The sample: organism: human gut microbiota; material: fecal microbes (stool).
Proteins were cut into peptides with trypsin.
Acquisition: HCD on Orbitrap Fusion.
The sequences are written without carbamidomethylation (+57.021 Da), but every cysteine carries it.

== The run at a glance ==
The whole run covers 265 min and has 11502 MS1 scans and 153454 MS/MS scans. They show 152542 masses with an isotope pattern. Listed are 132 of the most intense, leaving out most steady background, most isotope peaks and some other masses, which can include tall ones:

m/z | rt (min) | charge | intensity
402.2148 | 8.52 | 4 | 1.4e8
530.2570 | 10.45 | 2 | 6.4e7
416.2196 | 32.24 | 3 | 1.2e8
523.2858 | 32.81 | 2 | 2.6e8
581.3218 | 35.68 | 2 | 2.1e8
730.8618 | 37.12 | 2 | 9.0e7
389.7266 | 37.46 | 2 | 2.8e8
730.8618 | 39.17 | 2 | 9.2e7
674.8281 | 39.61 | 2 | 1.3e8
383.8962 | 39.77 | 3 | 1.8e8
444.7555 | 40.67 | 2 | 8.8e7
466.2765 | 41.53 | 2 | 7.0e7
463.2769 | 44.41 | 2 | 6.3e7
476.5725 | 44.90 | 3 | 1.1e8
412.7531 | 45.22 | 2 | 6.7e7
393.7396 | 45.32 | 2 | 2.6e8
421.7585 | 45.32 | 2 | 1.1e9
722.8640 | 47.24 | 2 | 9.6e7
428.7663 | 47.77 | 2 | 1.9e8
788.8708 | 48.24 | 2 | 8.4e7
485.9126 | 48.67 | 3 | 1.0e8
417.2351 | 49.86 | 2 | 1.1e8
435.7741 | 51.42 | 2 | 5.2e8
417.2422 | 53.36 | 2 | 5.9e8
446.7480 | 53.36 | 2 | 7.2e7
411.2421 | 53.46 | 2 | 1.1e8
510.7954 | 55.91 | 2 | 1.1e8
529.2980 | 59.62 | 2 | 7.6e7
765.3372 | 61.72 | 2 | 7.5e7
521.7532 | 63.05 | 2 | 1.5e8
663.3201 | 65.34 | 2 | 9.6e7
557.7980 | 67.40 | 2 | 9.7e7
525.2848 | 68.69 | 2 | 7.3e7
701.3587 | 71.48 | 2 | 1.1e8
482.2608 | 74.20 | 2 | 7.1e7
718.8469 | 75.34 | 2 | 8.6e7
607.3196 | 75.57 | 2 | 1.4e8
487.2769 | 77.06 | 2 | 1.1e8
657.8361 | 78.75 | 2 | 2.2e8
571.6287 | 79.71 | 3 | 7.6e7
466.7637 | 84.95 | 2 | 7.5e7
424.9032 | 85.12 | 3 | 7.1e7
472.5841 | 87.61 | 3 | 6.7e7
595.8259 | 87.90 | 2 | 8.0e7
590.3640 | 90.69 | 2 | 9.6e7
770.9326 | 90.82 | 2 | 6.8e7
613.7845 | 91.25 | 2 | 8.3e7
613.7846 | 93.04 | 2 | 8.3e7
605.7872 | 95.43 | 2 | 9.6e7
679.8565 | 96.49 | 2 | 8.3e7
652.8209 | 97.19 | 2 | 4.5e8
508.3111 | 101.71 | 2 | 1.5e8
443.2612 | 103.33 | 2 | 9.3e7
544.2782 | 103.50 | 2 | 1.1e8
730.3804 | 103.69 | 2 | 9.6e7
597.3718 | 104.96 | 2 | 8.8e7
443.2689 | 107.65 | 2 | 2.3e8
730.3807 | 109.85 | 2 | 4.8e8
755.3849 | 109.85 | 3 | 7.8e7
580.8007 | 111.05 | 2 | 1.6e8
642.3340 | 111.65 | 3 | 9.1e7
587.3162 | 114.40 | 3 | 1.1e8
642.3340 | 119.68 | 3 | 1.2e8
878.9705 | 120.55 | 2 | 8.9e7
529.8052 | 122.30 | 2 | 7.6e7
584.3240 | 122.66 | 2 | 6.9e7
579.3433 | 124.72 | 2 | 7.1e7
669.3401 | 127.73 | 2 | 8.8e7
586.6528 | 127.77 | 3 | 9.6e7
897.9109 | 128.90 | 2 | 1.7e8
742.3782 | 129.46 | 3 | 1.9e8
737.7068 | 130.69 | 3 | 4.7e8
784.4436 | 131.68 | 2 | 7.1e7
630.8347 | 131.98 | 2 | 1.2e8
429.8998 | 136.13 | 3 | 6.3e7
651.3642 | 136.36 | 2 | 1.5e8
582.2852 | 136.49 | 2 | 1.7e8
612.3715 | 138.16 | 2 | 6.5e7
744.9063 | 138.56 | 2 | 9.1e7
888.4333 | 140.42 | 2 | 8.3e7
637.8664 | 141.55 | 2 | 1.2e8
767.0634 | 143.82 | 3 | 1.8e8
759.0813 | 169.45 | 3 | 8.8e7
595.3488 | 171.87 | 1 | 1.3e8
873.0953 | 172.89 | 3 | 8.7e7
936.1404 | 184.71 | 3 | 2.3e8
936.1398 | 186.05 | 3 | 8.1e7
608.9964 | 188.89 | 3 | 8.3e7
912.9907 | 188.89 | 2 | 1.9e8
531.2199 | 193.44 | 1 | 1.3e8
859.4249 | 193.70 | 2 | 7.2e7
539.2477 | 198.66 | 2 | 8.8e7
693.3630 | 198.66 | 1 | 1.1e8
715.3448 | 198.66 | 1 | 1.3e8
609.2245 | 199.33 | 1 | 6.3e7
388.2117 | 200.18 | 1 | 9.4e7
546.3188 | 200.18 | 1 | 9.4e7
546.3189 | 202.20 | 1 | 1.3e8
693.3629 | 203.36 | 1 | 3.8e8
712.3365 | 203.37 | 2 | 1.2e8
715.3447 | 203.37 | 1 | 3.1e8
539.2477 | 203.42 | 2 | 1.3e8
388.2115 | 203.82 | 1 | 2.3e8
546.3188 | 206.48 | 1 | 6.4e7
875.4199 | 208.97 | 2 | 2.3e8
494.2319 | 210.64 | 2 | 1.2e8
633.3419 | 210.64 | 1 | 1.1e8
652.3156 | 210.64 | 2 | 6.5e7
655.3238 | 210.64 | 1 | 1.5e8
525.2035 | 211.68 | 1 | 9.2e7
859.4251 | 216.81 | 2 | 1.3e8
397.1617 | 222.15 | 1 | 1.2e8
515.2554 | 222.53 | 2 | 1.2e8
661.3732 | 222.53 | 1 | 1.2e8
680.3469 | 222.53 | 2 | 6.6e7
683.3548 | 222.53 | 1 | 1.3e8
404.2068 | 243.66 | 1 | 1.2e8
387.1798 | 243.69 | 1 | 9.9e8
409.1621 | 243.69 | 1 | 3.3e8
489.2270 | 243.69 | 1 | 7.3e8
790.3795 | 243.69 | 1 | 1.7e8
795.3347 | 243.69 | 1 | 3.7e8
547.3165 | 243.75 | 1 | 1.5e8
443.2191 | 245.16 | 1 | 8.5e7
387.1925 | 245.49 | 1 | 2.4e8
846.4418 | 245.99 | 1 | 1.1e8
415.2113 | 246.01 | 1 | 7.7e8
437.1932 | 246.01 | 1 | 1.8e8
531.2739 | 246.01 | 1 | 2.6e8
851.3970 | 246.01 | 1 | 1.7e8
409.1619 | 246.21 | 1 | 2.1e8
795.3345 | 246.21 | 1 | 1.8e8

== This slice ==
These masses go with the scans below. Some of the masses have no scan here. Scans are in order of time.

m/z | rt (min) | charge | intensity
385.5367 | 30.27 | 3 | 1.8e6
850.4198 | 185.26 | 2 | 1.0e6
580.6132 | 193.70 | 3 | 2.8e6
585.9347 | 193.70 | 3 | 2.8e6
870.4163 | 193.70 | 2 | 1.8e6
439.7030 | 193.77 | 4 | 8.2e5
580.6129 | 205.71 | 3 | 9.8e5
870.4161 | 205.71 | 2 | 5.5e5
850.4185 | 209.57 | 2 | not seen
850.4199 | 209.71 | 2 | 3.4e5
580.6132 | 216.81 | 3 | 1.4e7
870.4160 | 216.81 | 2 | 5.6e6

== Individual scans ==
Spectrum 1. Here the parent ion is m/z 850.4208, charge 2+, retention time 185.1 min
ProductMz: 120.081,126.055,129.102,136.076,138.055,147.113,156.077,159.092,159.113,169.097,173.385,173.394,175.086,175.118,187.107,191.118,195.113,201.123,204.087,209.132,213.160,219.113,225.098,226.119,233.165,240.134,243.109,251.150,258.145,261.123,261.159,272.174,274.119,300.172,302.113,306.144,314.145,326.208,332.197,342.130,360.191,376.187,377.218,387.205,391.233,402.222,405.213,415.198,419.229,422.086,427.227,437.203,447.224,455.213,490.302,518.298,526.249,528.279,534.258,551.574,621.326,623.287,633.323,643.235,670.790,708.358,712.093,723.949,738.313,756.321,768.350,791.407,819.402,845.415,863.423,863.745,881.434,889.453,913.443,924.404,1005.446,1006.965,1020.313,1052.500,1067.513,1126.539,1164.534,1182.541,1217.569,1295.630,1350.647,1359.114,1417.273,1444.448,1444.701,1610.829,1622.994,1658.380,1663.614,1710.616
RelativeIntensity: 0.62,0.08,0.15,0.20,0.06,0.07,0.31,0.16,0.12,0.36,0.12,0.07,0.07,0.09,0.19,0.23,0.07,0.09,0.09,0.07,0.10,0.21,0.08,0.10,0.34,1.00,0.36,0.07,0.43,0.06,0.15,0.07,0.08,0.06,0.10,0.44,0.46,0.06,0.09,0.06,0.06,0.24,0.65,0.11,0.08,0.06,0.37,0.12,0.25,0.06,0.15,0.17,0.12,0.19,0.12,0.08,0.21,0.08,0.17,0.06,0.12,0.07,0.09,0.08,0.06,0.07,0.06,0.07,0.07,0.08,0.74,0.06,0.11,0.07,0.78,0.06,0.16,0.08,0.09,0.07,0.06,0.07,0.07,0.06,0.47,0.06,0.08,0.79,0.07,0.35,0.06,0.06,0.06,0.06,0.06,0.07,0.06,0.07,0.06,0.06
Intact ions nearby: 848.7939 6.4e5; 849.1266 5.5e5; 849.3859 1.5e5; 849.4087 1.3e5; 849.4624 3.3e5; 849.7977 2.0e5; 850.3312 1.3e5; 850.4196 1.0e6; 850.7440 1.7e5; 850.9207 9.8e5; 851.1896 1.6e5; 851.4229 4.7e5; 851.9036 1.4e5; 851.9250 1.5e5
Top candidate: VSAFIDWIE(-h2o)ETIASH [tentative, 45%]; VSAFIDWIEE(-h2o)TIASH [tentative, 40%]
The site of the modification is ambiguous.
Peak labels, assuming the first: immonium F = 120.08 | y1 = 156.08 | immonium W = 159.09 | a2 = 159.11 | b2-H2O = 169.10 | b2 = 187.11 | internal AF-CO = 191.12 | internal AF = 219.11 | y2-H2O = 225.10 | internal FI-CO = 233.17 | b3-H2O = 240.13 | y2 = 243.11 | b3 = 258.15 | internal FI = 261.16 | internal WI-CO = 272.17 | internal DW-CO = 274.12 | internal WI = 300.17 | internal DW = 302.11 | internal SAF = 306.14 | y3 = 314.15 | internal AFI = 332.20 | internal E(-h2o)ET = 342.13 | internal FID = 376.19 | a4 = 377.22 | b4-H2O = 387.21 | b4 = 405.21 | internal IDW = 415.20 | internal SAFI = 419.23 | y4 = 427.23 | internal AFID = 447.22 | internal IE(-h2o)ET = 455.21 | a5 = 490.30 | b5 = 518.30 | y5 = 528.28 | y9 2+ = 534.26 | b6 = 633.32 | y7 = 768.35 | a7 = 791.41 | b7 = 819.40 | y8-H2O = 863.42 | y8 = 881.43 | y9 = 1067.51 | y10-H2O = 1164.53 | y10 = 1182.54 | y11 = 1295.63

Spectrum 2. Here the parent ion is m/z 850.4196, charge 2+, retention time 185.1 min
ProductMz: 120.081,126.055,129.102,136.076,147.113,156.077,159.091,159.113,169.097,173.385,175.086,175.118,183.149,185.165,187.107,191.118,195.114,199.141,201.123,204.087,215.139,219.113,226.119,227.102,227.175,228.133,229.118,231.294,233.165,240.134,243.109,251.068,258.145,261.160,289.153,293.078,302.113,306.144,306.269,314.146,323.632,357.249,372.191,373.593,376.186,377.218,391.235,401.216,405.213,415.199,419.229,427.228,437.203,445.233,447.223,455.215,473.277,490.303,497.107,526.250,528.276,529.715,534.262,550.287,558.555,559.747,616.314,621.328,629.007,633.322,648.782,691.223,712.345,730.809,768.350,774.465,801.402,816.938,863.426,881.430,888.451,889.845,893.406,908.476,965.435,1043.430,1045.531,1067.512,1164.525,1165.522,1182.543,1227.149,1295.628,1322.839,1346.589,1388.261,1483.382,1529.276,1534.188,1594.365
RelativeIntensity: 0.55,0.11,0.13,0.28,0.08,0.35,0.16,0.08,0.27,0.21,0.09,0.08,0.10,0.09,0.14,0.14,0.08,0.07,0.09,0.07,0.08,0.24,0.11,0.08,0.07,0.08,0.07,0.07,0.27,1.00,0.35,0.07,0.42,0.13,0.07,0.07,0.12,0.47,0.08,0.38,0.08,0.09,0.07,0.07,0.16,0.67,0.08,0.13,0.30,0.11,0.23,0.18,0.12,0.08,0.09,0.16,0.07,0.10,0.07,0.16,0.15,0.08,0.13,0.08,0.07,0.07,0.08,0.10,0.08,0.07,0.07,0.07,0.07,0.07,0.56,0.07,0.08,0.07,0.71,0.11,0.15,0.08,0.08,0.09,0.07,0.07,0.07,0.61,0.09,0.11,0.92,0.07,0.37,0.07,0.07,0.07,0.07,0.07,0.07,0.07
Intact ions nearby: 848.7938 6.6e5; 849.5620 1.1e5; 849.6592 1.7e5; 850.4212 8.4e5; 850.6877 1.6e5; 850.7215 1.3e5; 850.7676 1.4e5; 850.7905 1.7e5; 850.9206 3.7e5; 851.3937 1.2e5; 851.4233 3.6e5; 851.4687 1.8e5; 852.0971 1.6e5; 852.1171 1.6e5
Top candidate: VSAFIDWIE(-h2o)ETIASH [tentative, 45%]; VSAFIDWIEE(-h2o)TIASH [tentative, 40%]
The site of the modification is ambiguous.
Peak labels, assuming the first: immonium F = 120.08 | y1 = 156.08 | immonium W = 159.09 | a2 = 159.11 | b2-H2O = 169.10 | b2 = 187.11 | internal AF-CO = 191.12 | internal ID-CO = 201.12 | internal TI = 215.14 | internal AF = 219.11 | internal ID = 229.12 | internal FI-CO = 233.17 | b3-H2O = 240.13 | y2 = 243.11 | b3 = 258.15 | internal FI = 261.16 | internal DW = 302.11 | internal SAF = 306.14 | y3 = 314.15 | internal FID = 376.19 | a4 = 377.22 | b4 = 405.21 | internal IDW = 415.20 | internal SAFI = 419.23 | y4 = 427.23 | internal AFID = 447.22 | internal IE(-h2o)ET = 455.22 | y5 = 528.28 | y9 2+ = 534.26 | b6 = 633.32 | y7 = 768.35 | b7-H2O = 801.40 | y8-H2O = 863.43 | y8 = 881.43 | y9 = 1067.51 | y10-H2O = 1164.53 | y10-H2O isotope = 1165.52 | y10 = 1182.54 | y11 = 1295.63

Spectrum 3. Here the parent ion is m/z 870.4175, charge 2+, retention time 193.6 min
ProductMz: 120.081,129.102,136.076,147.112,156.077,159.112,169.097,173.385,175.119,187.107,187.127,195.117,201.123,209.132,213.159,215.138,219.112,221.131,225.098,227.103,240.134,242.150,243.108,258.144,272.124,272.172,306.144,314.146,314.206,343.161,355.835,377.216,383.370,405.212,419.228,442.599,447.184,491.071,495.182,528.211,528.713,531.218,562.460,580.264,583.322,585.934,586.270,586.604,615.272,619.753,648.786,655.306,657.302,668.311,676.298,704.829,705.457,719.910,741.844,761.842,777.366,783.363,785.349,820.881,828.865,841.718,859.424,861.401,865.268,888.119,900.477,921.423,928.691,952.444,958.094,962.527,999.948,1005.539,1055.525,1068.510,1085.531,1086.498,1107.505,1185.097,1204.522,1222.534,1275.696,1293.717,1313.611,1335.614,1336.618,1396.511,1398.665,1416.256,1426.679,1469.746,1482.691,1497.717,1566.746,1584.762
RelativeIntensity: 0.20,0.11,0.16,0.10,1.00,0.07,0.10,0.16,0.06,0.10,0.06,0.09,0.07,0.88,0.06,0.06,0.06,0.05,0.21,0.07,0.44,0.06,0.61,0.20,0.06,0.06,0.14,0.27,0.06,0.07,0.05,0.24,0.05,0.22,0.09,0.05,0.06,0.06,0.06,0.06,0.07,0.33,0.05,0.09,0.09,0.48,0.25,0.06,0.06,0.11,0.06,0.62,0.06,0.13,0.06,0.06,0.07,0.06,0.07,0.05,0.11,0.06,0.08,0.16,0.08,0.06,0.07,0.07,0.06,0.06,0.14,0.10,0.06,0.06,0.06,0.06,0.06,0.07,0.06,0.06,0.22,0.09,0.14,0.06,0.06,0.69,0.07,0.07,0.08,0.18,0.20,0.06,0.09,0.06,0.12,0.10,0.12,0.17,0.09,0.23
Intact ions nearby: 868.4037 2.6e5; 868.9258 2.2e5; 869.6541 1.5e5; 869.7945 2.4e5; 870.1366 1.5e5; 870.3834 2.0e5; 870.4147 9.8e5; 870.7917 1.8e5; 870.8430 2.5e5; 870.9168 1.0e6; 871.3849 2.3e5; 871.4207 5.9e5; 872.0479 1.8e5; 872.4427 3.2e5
Top candidate: VSAFIDWIEETIASH with a sodium ion in place of a proton (+21.982 Da); the site is not settled [fairly confident, 90%]
Peak labels: immonium F = 120.08 | y1 = 156.08 | a2 = 159.11 | b2-H2O = 169.10 | b2 = 187.11 | internal TI = 215.14 | internal AF = 219.11 | y2-H2O = 225.10 | b3-H2O = 240.13 | y2 = 243.11 | b3 = 258.14 | internal SAF = 306.14 | y3 = 314.15 | a4 = 377.22 | b4 = 405.21 | internal SAFI = 419.23 | b6 = 655.31 | y11 2+ = 668.31 | y12 2+ = 741.84 | y13 2+ = 777.37 | y14 2+ = 820.88 | precursor-H2O 2+ = 861.40 | y9 = 1085.53 | y10-H2O = 1204.52 | y10 = 1222.53 | b11 = 1313.61 | y11 = 1335.61 | y11 isotope = 1336.62 | b12 = 1426.68 | y12 = 1482.69 | b13 = 1497.72 | b14-H2O = 1566.75 | b14 = 1584.76

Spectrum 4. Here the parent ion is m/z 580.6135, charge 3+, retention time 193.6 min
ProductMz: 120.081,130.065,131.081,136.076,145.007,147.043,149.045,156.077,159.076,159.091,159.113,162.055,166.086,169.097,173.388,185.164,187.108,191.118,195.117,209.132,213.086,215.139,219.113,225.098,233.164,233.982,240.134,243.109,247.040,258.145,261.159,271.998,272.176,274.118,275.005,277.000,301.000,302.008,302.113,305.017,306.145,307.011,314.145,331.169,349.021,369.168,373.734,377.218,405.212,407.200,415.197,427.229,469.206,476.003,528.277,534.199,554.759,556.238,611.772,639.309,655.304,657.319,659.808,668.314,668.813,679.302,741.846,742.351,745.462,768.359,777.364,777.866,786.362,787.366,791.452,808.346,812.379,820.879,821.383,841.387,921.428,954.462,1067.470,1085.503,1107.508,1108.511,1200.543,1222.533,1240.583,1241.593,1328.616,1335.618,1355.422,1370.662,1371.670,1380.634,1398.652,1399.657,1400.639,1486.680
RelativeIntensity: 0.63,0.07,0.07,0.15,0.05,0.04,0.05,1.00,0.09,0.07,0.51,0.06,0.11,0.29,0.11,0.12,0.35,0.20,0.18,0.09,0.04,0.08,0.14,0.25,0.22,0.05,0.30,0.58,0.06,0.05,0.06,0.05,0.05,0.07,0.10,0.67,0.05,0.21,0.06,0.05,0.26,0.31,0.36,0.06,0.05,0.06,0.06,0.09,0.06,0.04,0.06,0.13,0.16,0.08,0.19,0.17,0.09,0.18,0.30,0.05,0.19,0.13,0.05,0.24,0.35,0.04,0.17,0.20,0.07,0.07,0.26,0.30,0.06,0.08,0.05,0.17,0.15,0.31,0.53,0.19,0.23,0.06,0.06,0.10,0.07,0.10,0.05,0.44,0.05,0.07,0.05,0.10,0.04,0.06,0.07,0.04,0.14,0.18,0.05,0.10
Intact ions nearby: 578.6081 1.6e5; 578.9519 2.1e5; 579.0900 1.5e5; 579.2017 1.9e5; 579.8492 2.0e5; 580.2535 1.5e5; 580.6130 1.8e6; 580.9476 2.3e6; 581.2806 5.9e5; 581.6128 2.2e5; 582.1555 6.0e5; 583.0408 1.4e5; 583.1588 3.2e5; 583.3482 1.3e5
Same neutral mass as scan 3, at another charge and at about the same time. The peaks in common include scan 3's y2, y3, y10, y11, y11 2+, y12 2+, y13 2+ and y14 2+.
Top candidate: VSAFIDWIEETIASH with a sodium ion in place of a proton (+21.982 Da); the site is not settled [fairly confident, 90%]
Peak labels: immonium F = 120.08 | internal SA-CO = 131.08 | y1 = 156.08 | internal SA = 159.08 | immonium W = 159.09 | a2 = 159.11 | b2-H2O = 169.10 | b2 = 187.11 | internal AF-CO = 191.12 | internal TI = 215.14 | internal AF = 219.11 | y2-H2O = 225.10 | internal FI-CO = 233.16 | b3-H2O = 240.13 | y2 = 243.11 | b3 = 258.15 | internal FI = 261.16 | internal SAF = 306.15 | y3 = 314.15 | a4 = 377.22 | b4 = 405.21 | y4 = 427.23 | internal AFID(na) = 469.21 | y5 = 528.28 | y10 2+ = 611.77 | y6-H2O = 639.31 | b6 = 655.30 | y6 = 657.32 | y11 2+ = 668.31 | y11 2+ isotope = 668.81 | y12 2+ = 741.85 | y12 2+ isotope = 742.35 | y13 2+ = 777.36 | y13 2+ isotope = 777.87 | y7 = 786.36 | y14 2+ = 820.88 | y14 2+ isotope = 821.38 | b7 = 841.39 | b8 = 954.46 | y10 = 1222.53 | y11 = 1335.62

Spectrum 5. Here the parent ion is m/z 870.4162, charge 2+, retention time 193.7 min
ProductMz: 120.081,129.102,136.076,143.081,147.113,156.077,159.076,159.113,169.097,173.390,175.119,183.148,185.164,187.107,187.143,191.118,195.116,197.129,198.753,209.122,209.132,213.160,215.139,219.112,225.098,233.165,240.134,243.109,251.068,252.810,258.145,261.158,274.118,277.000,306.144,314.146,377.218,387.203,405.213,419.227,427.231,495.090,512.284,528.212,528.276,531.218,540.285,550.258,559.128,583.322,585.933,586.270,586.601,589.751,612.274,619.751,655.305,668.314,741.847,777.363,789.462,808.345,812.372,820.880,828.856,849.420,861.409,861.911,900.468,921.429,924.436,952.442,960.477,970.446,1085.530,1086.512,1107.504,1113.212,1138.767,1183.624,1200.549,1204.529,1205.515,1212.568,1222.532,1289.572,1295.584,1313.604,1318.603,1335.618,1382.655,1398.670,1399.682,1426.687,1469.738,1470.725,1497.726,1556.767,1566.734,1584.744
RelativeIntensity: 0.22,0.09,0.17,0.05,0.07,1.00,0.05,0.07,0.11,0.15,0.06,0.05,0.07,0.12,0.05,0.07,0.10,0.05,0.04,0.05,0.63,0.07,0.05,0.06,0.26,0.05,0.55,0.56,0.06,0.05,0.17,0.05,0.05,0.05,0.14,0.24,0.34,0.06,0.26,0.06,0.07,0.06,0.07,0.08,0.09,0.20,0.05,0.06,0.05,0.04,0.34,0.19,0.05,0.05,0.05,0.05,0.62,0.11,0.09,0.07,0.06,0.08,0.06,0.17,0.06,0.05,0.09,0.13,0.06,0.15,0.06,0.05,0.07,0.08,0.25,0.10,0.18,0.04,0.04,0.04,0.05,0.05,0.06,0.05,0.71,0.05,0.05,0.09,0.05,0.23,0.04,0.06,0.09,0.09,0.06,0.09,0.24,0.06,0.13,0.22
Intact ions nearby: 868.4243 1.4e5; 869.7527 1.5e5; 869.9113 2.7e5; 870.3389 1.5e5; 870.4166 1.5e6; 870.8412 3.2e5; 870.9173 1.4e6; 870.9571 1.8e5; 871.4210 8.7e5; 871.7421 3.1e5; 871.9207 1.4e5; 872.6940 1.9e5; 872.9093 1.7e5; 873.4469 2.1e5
Same neutral mass as scan 4, in a different charge state and at about the same time. Shared peaks include scan 4's y4, y5, y10, y11, y11 2+, y12 2+, y13 2+ and y14 2+.
Top candidate: VSAFIDWIEETIASH with a sodium ion in place of a proton (+21.982 Da) (unlocalised) [fairly confident, 90%]
Peak labels: immonium F = 120.08 | y1 = 156.08 | internal SA = 159.08 | a2 = 159.11 | b2-H2O = 169.10 | b2 = 187.11 | internal TI-CO = 187.14 | internal AF-CO = 191.12 | internal TI-H2O = 197.13 | internal TI = 215.14 | internal AF = 219.11 | y2-H2O = 225.10 | internal FI-CO = 233.17 | b3-H2O = 240.13 | y2 = 243.11 | b3 = 258.15 | internal FI = 261.16 | internal SAF = 306.14 | y3 = 314.15 | a4 = 377.22 | b4-H2O = 387.20 | b4 = 405.21 | internal SAFI = 419.23 | y4 = 427.23 | y5 = 528.28 | b6 = 655.31 | y11 2+ = 668.31 | y12 2+ = 741.85 | y13 2+ = 777.36 | y14 2+ = 820.88 | precursor-H2O 2+ = 861.41 | precursor-NH3 2+ = 861.91 | y9 = 1085.53 | y10-H2O = 1204.53 | y10 = 1222.53 | b11-H2O = 1295.58 | b11 = 1313.60 | y11 = 1335.62 | b12 = 1426.69 | a13 = 1469.74 | b13 = 1497.73 | a14 = 1556.77 | b14-H2O = 1566.73 | b14 = 1584.74

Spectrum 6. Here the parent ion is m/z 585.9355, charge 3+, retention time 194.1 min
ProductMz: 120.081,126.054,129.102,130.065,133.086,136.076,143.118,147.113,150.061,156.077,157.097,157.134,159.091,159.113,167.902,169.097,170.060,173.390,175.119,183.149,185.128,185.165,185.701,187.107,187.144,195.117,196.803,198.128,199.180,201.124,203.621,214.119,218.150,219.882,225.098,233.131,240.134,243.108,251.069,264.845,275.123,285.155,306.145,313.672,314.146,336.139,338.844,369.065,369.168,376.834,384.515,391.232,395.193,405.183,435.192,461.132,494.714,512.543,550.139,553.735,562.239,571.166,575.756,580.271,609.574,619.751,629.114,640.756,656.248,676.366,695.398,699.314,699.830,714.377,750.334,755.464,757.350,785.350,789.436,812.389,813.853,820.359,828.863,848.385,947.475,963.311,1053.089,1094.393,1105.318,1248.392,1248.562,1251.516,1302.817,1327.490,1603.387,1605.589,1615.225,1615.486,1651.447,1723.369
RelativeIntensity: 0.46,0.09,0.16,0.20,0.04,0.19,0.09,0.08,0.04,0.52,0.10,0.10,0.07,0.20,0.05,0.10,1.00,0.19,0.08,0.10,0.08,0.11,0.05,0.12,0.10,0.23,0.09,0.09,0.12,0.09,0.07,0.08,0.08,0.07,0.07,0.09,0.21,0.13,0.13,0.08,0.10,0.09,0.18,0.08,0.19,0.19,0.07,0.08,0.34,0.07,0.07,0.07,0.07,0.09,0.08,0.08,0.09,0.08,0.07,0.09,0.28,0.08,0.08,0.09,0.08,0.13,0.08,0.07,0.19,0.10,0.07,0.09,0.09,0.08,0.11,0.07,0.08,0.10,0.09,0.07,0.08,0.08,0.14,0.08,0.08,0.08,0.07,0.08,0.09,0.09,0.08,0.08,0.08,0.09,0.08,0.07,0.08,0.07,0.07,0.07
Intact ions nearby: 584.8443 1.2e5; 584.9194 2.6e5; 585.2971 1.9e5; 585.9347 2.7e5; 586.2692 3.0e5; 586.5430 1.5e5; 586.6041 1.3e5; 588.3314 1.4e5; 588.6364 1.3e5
Compared with scan 3, the neutral mass is about 15.96 Da heavier. The peaks in common include that scan's b2, y1, y2 and y3. Shifted by that mass, divided by the ion's charge: that scan's y13 2+ to 785.35, y14 2+ to 828.86.
Top candidate: VSAFIDWIEETIASH plus a calcium ion in place of two protons (+37.947 Da), site not determined [fairly confident, 90%]
Peak labels: immonium F = 120.08 | y1 = 156.08 | immonium W = 159.09 | a2 = 159.11 | b2-H2O = 169.10 | b2 = 187.11 | y4 2+ = 214.12 | y2-H2O = 225.10 | b3-H2O = 240.13 | y2 = 243.11 | internal SAF = 306.15 | y3 = 314.15 | y9 2+ = 562.24 | y10 2+ = 619.75 | y13 2+ = 785.35 | y14 2+ = 828.86

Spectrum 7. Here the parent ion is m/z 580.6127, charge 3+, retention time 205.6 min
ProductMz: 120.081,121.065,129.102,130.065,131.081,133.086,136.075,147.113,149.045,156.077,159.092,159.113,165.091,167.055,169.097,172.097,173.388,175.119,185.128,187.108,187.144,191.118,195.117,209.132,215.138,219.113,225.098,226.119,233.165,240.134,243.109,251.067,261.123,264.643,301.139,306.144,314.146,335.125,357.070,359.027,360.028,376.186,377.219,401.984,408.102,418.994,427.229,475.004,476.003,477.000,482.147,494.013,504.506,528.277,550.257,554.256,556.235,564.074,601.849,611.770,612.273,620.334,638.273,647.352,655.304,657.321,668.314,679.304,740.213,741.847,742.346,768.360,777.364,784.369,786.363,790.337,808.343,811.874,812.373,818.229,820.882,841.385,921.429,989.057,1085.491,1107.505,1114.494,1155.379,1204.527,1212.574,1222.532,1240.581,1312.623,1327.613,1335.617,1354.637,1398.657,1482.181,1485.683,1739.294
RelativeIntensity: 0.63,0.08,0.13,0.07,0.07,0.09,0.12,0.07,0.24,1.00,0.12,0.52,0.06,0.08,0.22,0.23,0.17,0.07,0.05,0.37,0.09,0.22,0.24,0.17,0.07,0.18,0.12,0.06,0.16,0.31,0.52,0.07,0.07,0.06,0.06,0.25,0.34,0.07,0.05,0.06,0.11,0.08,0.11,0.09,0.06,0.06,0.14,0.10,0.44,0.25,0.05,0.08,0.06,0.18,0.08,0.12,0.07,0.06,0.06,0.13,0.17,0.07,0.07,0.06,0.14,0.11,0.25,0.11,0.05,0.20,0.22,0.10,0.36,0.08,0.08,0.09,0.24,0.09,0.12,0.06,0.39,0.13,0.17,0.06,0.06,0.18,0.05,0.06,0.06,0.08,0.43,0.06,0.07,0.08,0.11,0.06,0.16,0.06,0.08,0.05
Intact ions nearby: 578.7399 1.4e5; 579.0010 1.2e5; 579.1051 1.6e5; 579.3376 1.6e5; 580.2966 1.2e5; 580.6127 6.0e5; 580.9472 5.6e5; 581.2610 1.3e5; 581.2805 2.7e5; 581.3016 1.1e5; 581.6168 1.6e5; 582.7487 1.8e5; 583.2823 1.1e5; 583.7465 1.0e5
The same neutral mass as scan 5, at another charge, but 12 min later. A modification may sit on another residue here, which would move the fragments between the two sites. Shared peaks include that scan's y4, y5, y10, y11, y11 2+, y12 2+, y13 2+ and y14 2+.
Top candidate: VSAFIDWIEETIASH, carrying a sodium ion in place of a proton (+21.982 Da) at an undetermined site [fairly confident, 90%]
Peak labels: immonium F = 120.08 | y1 = 156.08 | immonium W = 159.09 | a2 = 159.11 | b2-H2O = 169.10 | internal IA = 185.13 | b2 = 187.11 | internal TI-CO = 187.14 | internal AF-CO = 191.12 | internal TI = 215.14 | internal AF = 219.11 | y2-H2O = 225.10 | b3-H2O = 240.13 | y2 = 243.11 | y5 2+ = 264.64 | internal SAF = 306.14 | y3 = 314.15 | internal FID = 376.19 | y4 = 427.23 | y5 = 528.28 | y9 2+ = 554.26 | y10 2+ = 611.77 | y10 2+ isotope = 612.27 | y11 2+ = 668.31 | y6 = 679.30 | y12 2+ = 741.85 | y12 2+ isotope = 742.35 | y13-H2O 2+ = 768.36 | y13 2+ = 777.36 | y7-H2O = 790.34 | y7 = 808.34 | y14-H2O 2+ = 811.87 | y14-H2O 2+ isotope = 812.37 | y14 2+ = 820.88 | y8 = 921.43 | y9 = 1107.51 | y10-H2O = 1204.53 | y10 = 1222.53 | y11 = 1335.62

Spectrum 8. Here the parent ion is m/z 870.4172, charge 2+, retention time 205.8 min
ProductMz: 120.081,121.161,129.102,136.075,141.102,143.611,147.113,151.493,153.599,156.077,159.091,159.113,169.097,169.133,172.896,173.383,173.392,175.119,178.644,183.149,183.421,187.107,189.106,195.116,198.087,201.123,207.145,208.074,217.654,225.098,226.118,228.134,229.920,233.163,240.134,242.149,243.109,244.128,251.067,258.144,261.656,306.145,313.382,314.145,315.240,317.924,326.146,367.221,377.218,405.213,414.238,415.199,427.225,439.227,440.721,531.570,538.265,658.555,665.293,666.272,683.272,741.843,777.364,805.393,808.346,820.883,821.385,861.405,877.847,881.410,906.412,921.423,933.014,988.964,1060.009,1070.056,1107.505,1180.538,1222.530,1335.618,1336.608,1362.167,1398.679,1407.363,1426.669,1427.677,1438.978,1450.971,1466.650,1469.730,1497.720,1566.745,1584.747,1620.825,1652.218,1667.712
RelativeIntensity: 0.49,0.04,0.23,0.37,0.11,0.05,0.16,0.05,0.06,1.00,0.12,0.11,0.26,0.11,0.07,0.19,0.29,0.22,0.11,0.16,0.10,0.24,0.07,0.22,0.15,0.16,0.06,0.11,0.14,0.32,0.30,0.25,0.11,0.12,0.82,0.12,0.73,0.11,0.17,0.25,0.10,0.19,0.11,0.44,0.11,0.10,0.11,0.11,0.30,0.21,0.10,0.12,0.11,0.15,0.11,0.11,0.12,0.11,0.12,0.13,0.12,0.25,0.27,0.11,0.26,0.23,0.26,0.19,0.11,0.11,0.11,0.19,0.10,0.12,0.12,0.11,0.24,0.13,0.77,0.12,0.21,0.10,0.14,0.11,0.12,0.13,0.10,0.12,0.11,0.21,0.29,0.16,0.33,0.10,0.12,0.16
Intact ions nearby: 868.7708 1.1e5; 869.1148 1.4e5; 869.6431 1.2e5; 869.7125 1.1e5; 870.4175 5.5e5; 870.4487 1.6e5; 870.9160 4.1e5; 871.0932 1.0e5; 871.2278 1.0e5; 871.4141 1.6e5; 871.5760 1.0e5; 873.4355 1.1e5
Same precursor as scan 3, but 12 min later. A modification may sit on another residue here, which would move the fragments between the two sites. Shared peaks include scan 3's y1, y2, y3, y10, y11, y12 2+, y13 2+ and y14 2+.
Top candidate: VSAFIDWIEETIASH plus a sodium ion in place of a proton (+21.982 Da), site not determined [fairly confident, 90%]
Peak labels: immonium F = 120.08 | y1 = 156.08 | immonium W = 159.09 | a2 = 159.11 | b2-H2O = 169.10 | b2 = 187.11 | y2-H2O = 225.10 | b3-H2O = 240.13 | y2 = 243.11 | b3 = 258.14 | internal SAF = 306.15 | y3 = 314.15 | a4 = 377.22 | b4 = 405.21 | internal IDW = 415.20 | y4 = 427.23 | y12 2+ = 741.84 | y13 2+ = 777.36 | y7 = 808.35 | y14 2+ = 820.88 | y14 2+ isotope = 821.39 | precursor-H2O 2+ = 861.41 | y8 = 921.42 | y9 = 1107.51 | y10 = 1222.53 | y11 = 1335.62 | a12 = 1398.68 | b12 = 1426.67 | b12 isotope = 1427.68 | a13 = 1469.73 | b13 = 1497.72 | b14-H2O = 1566.75 | b14 = 1584.75

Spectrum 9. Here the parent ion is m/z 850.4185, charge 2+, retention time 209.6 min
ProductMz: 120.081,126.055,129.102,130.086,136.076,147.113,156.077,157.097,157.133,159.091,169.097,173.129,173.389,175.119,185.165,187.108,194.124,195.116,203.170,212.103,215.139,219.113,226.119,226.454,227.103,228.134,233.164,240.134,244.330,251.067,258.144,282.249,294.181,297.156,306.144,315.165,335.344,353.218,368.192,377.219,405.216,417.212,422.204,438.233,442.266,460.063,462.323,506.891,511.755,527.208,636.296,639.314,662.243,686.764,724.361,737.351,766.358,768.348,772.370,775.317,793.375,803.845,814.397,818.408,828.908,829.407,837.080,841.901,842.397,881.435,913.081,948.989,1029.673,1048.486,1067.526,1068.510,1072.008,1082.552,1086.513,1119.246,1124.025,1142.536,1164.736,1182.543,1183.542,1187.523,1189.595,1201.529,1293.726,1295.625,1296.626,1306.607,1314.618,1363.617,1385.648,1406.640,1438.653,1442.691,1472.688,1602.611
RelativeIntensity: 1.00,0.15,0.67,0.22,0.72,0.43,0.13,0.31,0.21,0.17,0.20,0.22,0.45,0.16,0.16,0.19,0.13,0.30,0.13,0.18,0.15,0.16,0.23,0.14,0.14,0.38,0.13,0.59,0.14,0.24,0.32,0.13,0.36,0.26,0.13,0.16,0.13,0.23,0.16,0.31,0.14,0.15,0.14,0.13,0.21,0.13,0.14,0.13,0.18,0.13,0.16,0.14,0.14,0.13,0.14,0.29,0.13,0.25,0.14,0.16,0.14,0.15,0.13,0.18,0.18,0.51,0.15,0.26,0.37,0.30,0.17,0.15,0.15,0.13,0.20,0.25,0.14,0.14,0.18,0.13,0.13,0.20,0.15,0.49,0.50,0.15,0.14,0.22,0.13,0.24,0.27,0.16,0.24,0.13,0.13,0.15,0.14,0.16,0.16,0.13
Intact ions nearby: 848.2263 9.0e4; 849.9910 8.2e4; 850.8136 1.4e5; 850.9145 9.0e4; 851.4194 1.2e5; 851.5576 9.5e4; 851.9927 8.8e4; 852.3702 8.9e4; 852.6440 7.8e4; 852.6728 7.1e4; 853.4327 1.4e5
Top candidate: VSAFIDWIEETIAS(-h2o)H [tentative, 40%]; VSAFIDWIEE(-h2o)TIASH [doubtful, 30%]; VSAFIDWIEET(-h2o)IASH [doubtful, 15%]; VSAFIDWIE(-h2o)ETIASH [doubtful, 5%]
The site of the modification is ambiguous.
Peak labels, assuming the first: immonium F = 120.08 | y1 = 156.08 | immonium W = 159.09 | b2-H2O = 169.10 | b2 = 187.11 | b3-H2O = 240.13 | b3 = 258.14 | internal SAF = 306.14 | a4 = 377.22 | b4 = 405.22 | y6 = 639.31 | y7 = 768.35 | precursor-NH3 2+ = 841.90 | precursor-NH3 2+ isotope = 842.40 | y8 = 881.44 | y10 = 1182.54 | y10 isotope = 1183.54 | y11 = 1295.63 | y11 isotope = 1296.63 | y12 = 1442.69

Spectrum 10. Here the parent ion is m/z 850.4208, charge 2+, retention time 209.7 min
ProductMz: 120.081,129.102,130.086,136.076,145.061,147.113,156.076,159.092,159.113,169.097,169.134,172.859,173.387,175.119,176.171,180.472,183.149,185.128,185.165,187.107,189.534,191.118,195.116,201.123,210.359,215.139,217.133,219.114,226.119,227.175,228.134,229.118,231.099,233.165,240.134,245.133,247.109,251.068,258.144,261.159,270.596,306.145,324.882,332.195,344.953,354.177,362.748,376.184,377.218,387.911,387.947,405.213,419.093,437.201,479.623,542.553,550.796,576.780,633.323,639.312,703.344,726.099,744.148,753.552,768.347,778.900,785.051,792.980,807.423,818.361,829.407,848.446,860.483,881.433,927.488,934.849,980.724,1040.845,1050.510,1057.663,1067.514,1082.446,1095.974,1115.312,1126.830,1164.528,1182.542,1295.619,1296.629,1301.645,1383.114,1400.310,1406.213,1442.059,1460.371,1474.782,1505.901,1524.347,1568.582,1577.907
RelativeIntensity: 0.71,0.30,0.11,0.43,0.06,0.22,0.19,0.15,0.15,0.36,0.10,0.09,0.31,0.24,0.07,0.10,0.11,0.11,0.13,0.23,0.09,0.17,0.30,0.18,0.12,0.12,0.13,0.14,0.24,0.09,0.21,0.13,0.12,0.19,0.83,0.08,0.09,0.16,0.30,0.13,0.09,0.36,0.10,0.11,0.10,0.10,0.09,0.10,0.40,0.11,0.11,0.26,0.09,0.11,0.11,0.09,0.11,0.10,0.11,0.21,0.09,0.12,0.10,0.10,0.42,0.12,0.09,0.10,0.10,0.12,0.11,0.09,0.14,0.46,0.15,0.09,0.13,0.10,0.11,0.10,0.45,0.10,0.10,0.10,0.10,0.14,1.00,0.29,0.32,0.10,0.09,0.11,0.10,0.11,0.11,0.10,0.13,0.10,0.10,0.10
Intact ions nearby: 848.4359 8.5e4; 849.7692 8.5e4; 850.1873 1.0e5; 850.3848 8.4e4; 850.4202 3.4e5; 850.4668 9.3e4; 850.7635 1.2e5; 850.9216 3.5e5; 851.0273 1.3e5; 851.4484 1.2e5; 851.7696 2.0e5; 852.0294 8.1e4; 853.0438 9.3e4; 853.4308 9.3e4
Top candidate: VSAFIDWIEETIAS(-h2o)H [tentative, 40%]; VSAFIDWIEE(-h2o)TIASH [doubtful, 30%]; VSAFIDWIEET(-h2o)IASH [doubtful, 15%]
The site of the modification is ambiguous.
Peak labels, assuming the first: immonium F = 120.08 | y1 = 156.08 | immonium W = 159.09 | a2 = 159.11 | b2-H2O = 169.10 | b2 = 187.11 | b3-H2O = 240.13 | b3 = 258.14 | internal SAF = 306.15 | internal AFI = 332.20 | internal FID = 376.18 | a4 = 377.22 | b4 = 405.21 | b6 = 633.32 | y6 = 639.31 | y7 = 768.35 | y8 = 881.43 | y9 = 1067.51 | y10-H2O = 1164.53 | y10 = 1182.54 | y11 = 1295.62 | y11 isotope = 1296.63

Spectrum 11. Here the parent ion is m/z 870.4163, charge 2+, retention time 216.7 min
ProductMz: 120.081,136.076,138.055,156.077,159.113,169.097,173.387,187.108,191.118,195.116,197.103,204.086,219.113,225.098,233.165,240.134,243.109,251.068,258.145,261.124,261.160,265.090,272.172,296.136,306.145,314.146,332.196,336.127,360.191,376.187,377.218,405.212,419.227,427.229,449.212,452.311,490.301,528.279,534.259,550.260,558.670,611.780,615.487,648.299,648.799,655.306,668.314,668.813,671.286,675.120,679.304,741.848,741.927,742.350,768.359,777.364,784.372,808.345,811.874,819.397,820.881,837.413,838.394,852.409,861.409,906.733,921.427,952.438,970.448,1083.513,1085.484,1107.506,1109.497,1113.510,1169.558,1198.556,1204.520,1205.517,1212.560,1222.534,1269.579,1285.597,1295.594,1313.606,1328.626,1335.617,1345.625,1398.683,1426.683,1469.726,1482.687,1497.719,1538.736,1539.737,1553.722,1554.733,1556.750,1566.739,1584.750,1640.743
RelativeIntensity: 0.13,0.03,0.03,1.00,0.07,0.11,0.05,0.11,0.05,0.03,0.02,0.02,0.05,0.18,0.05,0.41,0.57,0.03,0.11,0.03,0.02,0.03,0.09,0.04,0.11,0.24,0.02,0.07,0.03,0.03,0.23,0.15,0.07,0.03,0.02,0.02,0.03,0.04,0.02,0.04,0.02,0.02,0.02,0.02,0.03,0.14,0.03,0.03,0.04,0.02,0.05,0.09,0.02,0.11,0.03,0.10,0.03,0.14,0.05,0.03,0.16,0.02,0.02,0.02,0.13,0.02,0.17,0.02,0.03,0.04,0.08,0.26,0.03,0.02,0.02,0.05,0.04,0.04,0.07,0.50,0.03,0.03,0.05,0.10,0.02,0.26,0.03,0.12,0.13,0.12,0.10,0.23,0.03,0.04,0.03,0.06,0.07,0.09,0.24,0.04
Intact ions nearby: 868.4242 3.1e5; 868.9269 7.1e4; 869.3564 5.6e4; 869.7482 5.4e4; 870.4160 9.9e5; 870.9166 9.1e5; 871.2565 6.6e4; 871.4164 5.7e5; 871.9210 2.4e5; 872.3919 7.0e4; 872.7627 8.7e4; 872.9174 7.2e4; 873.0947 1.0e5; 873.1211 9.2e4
The same precursor as scan 5, but 23 min later. A modification may sit on another residue here, which would move the fragments between the two sites. Recurring here: that scan's y4, y5, y10, y11, y11 2+, y12 2+, y13 2+ and y14 2+.
Top candidate: VSAFIDWIEETIASH, carrying a sodium ion in place of a proton (+21.982 Da) at an undetermined site [fairly confident, 90%]
Peak labels: immonium F = 120.08 | y1 = 156.08 | a2 = 159.11 | b2-H2O = 169.10 | b2 = 187.11 | internal AF-CO = 191.12 | internal AF = 219.11 | y2-H2O = 225.10 | internal FI-CO = 233.17 | b3-H2O = 240.13 | y2 = 243.11 | b3 = 258.15 | internal FI = 261.16 | y3-H2O = 296.14 | internal SAF = 306.15 | y3 = 314.15 | internal AFI = 332.20 | internal FID = 376.19 | a4 = 377.22 | b4 = 405.21 | internal SAFI = 419.23 | y4 = 427.23 | y5 = 528.28 | y11 2+ = 668.31 | y11 2+ isotope = 668.81 | y6 = 679.30 | y12 2+ = 741.85 | y12 2+ isotope = 742.35 | y13-H2O 2+ = 768.36 | y13 2+ = 777.36 | y7 = 808.35 | y14-H2O 2+ = 811.87 | b7 = 819.40 | y14 2+ = 820.88 | precursor-H2O 2+ = 861.41 | y8 = 921.43 | y9 = 1107.51 | y10-H2O = 1204.52 | y10-H2O isotope = 1205.52 | b10 = 1212.56 | y10 = 1222.53 | b11-H2O = 1295.59 | b11 = 1313.61 | y11 = 1335.62 | a12 = 1398.68 | b12 = 1426.68 | a13 = 1469.73 | y12 = 1482.69 | b13 = 1497.72 | y13 = 1553.72 | y13 isotope = 1554.73 | a14 = 1556.75 | b14-H2O = 1566.74 | b14 = 1584.75 | y14 = 1640.74

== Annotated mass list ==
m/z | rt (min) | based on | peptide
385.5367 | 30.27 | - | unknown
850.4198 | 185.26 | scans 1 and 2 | VSAFIDWIE(-h2o)ETIASH (site uncertain)
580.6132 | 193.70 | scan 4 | VSAFIDWIEETIASH + a sodium ion in place of a proton (+21.982 Da) (site open)
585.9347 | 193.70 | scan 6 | VSAFIDWIEETIASH with a calcium ion in place of two protons (+37.947 Da); the site is not settled
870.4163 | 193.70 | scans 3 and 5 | VSAFIDWIEETIASH plus a sodium ion in place of a proton (+21.982 Da), site not determined
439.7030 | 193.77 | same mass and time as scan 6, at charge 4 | VSAFIDWIEETIASH plus a calcium ion in place of two protons (+37.947 Da), site not determined
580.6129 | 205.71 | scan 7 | VSAFIDWIEETIASH and a sodium ion in place of a proton (+21.982 Da), position not fixed by the fragments
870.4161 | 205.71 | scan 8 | VSAFIDWIEETIASH + a sodium ion in place of a proton (+21.982 Da) (site open)
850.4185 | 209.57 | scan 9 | VSAFIDWIEETIAS(-h2o)H (site uncertain)
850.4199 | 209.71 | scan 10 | VSAFIDWIEETIAS(-h2o)H (site uncertain)
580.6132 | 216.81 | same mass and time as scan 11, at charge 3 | VSAFIDWIEETIASH + a sodium ion in place of a proton (+21.982 Da) (site open)
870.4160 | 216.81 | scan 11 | VSAFIDWIEETIASH and a sodium ion in place of a proton (+21.982 Da), position not fixed by the fragments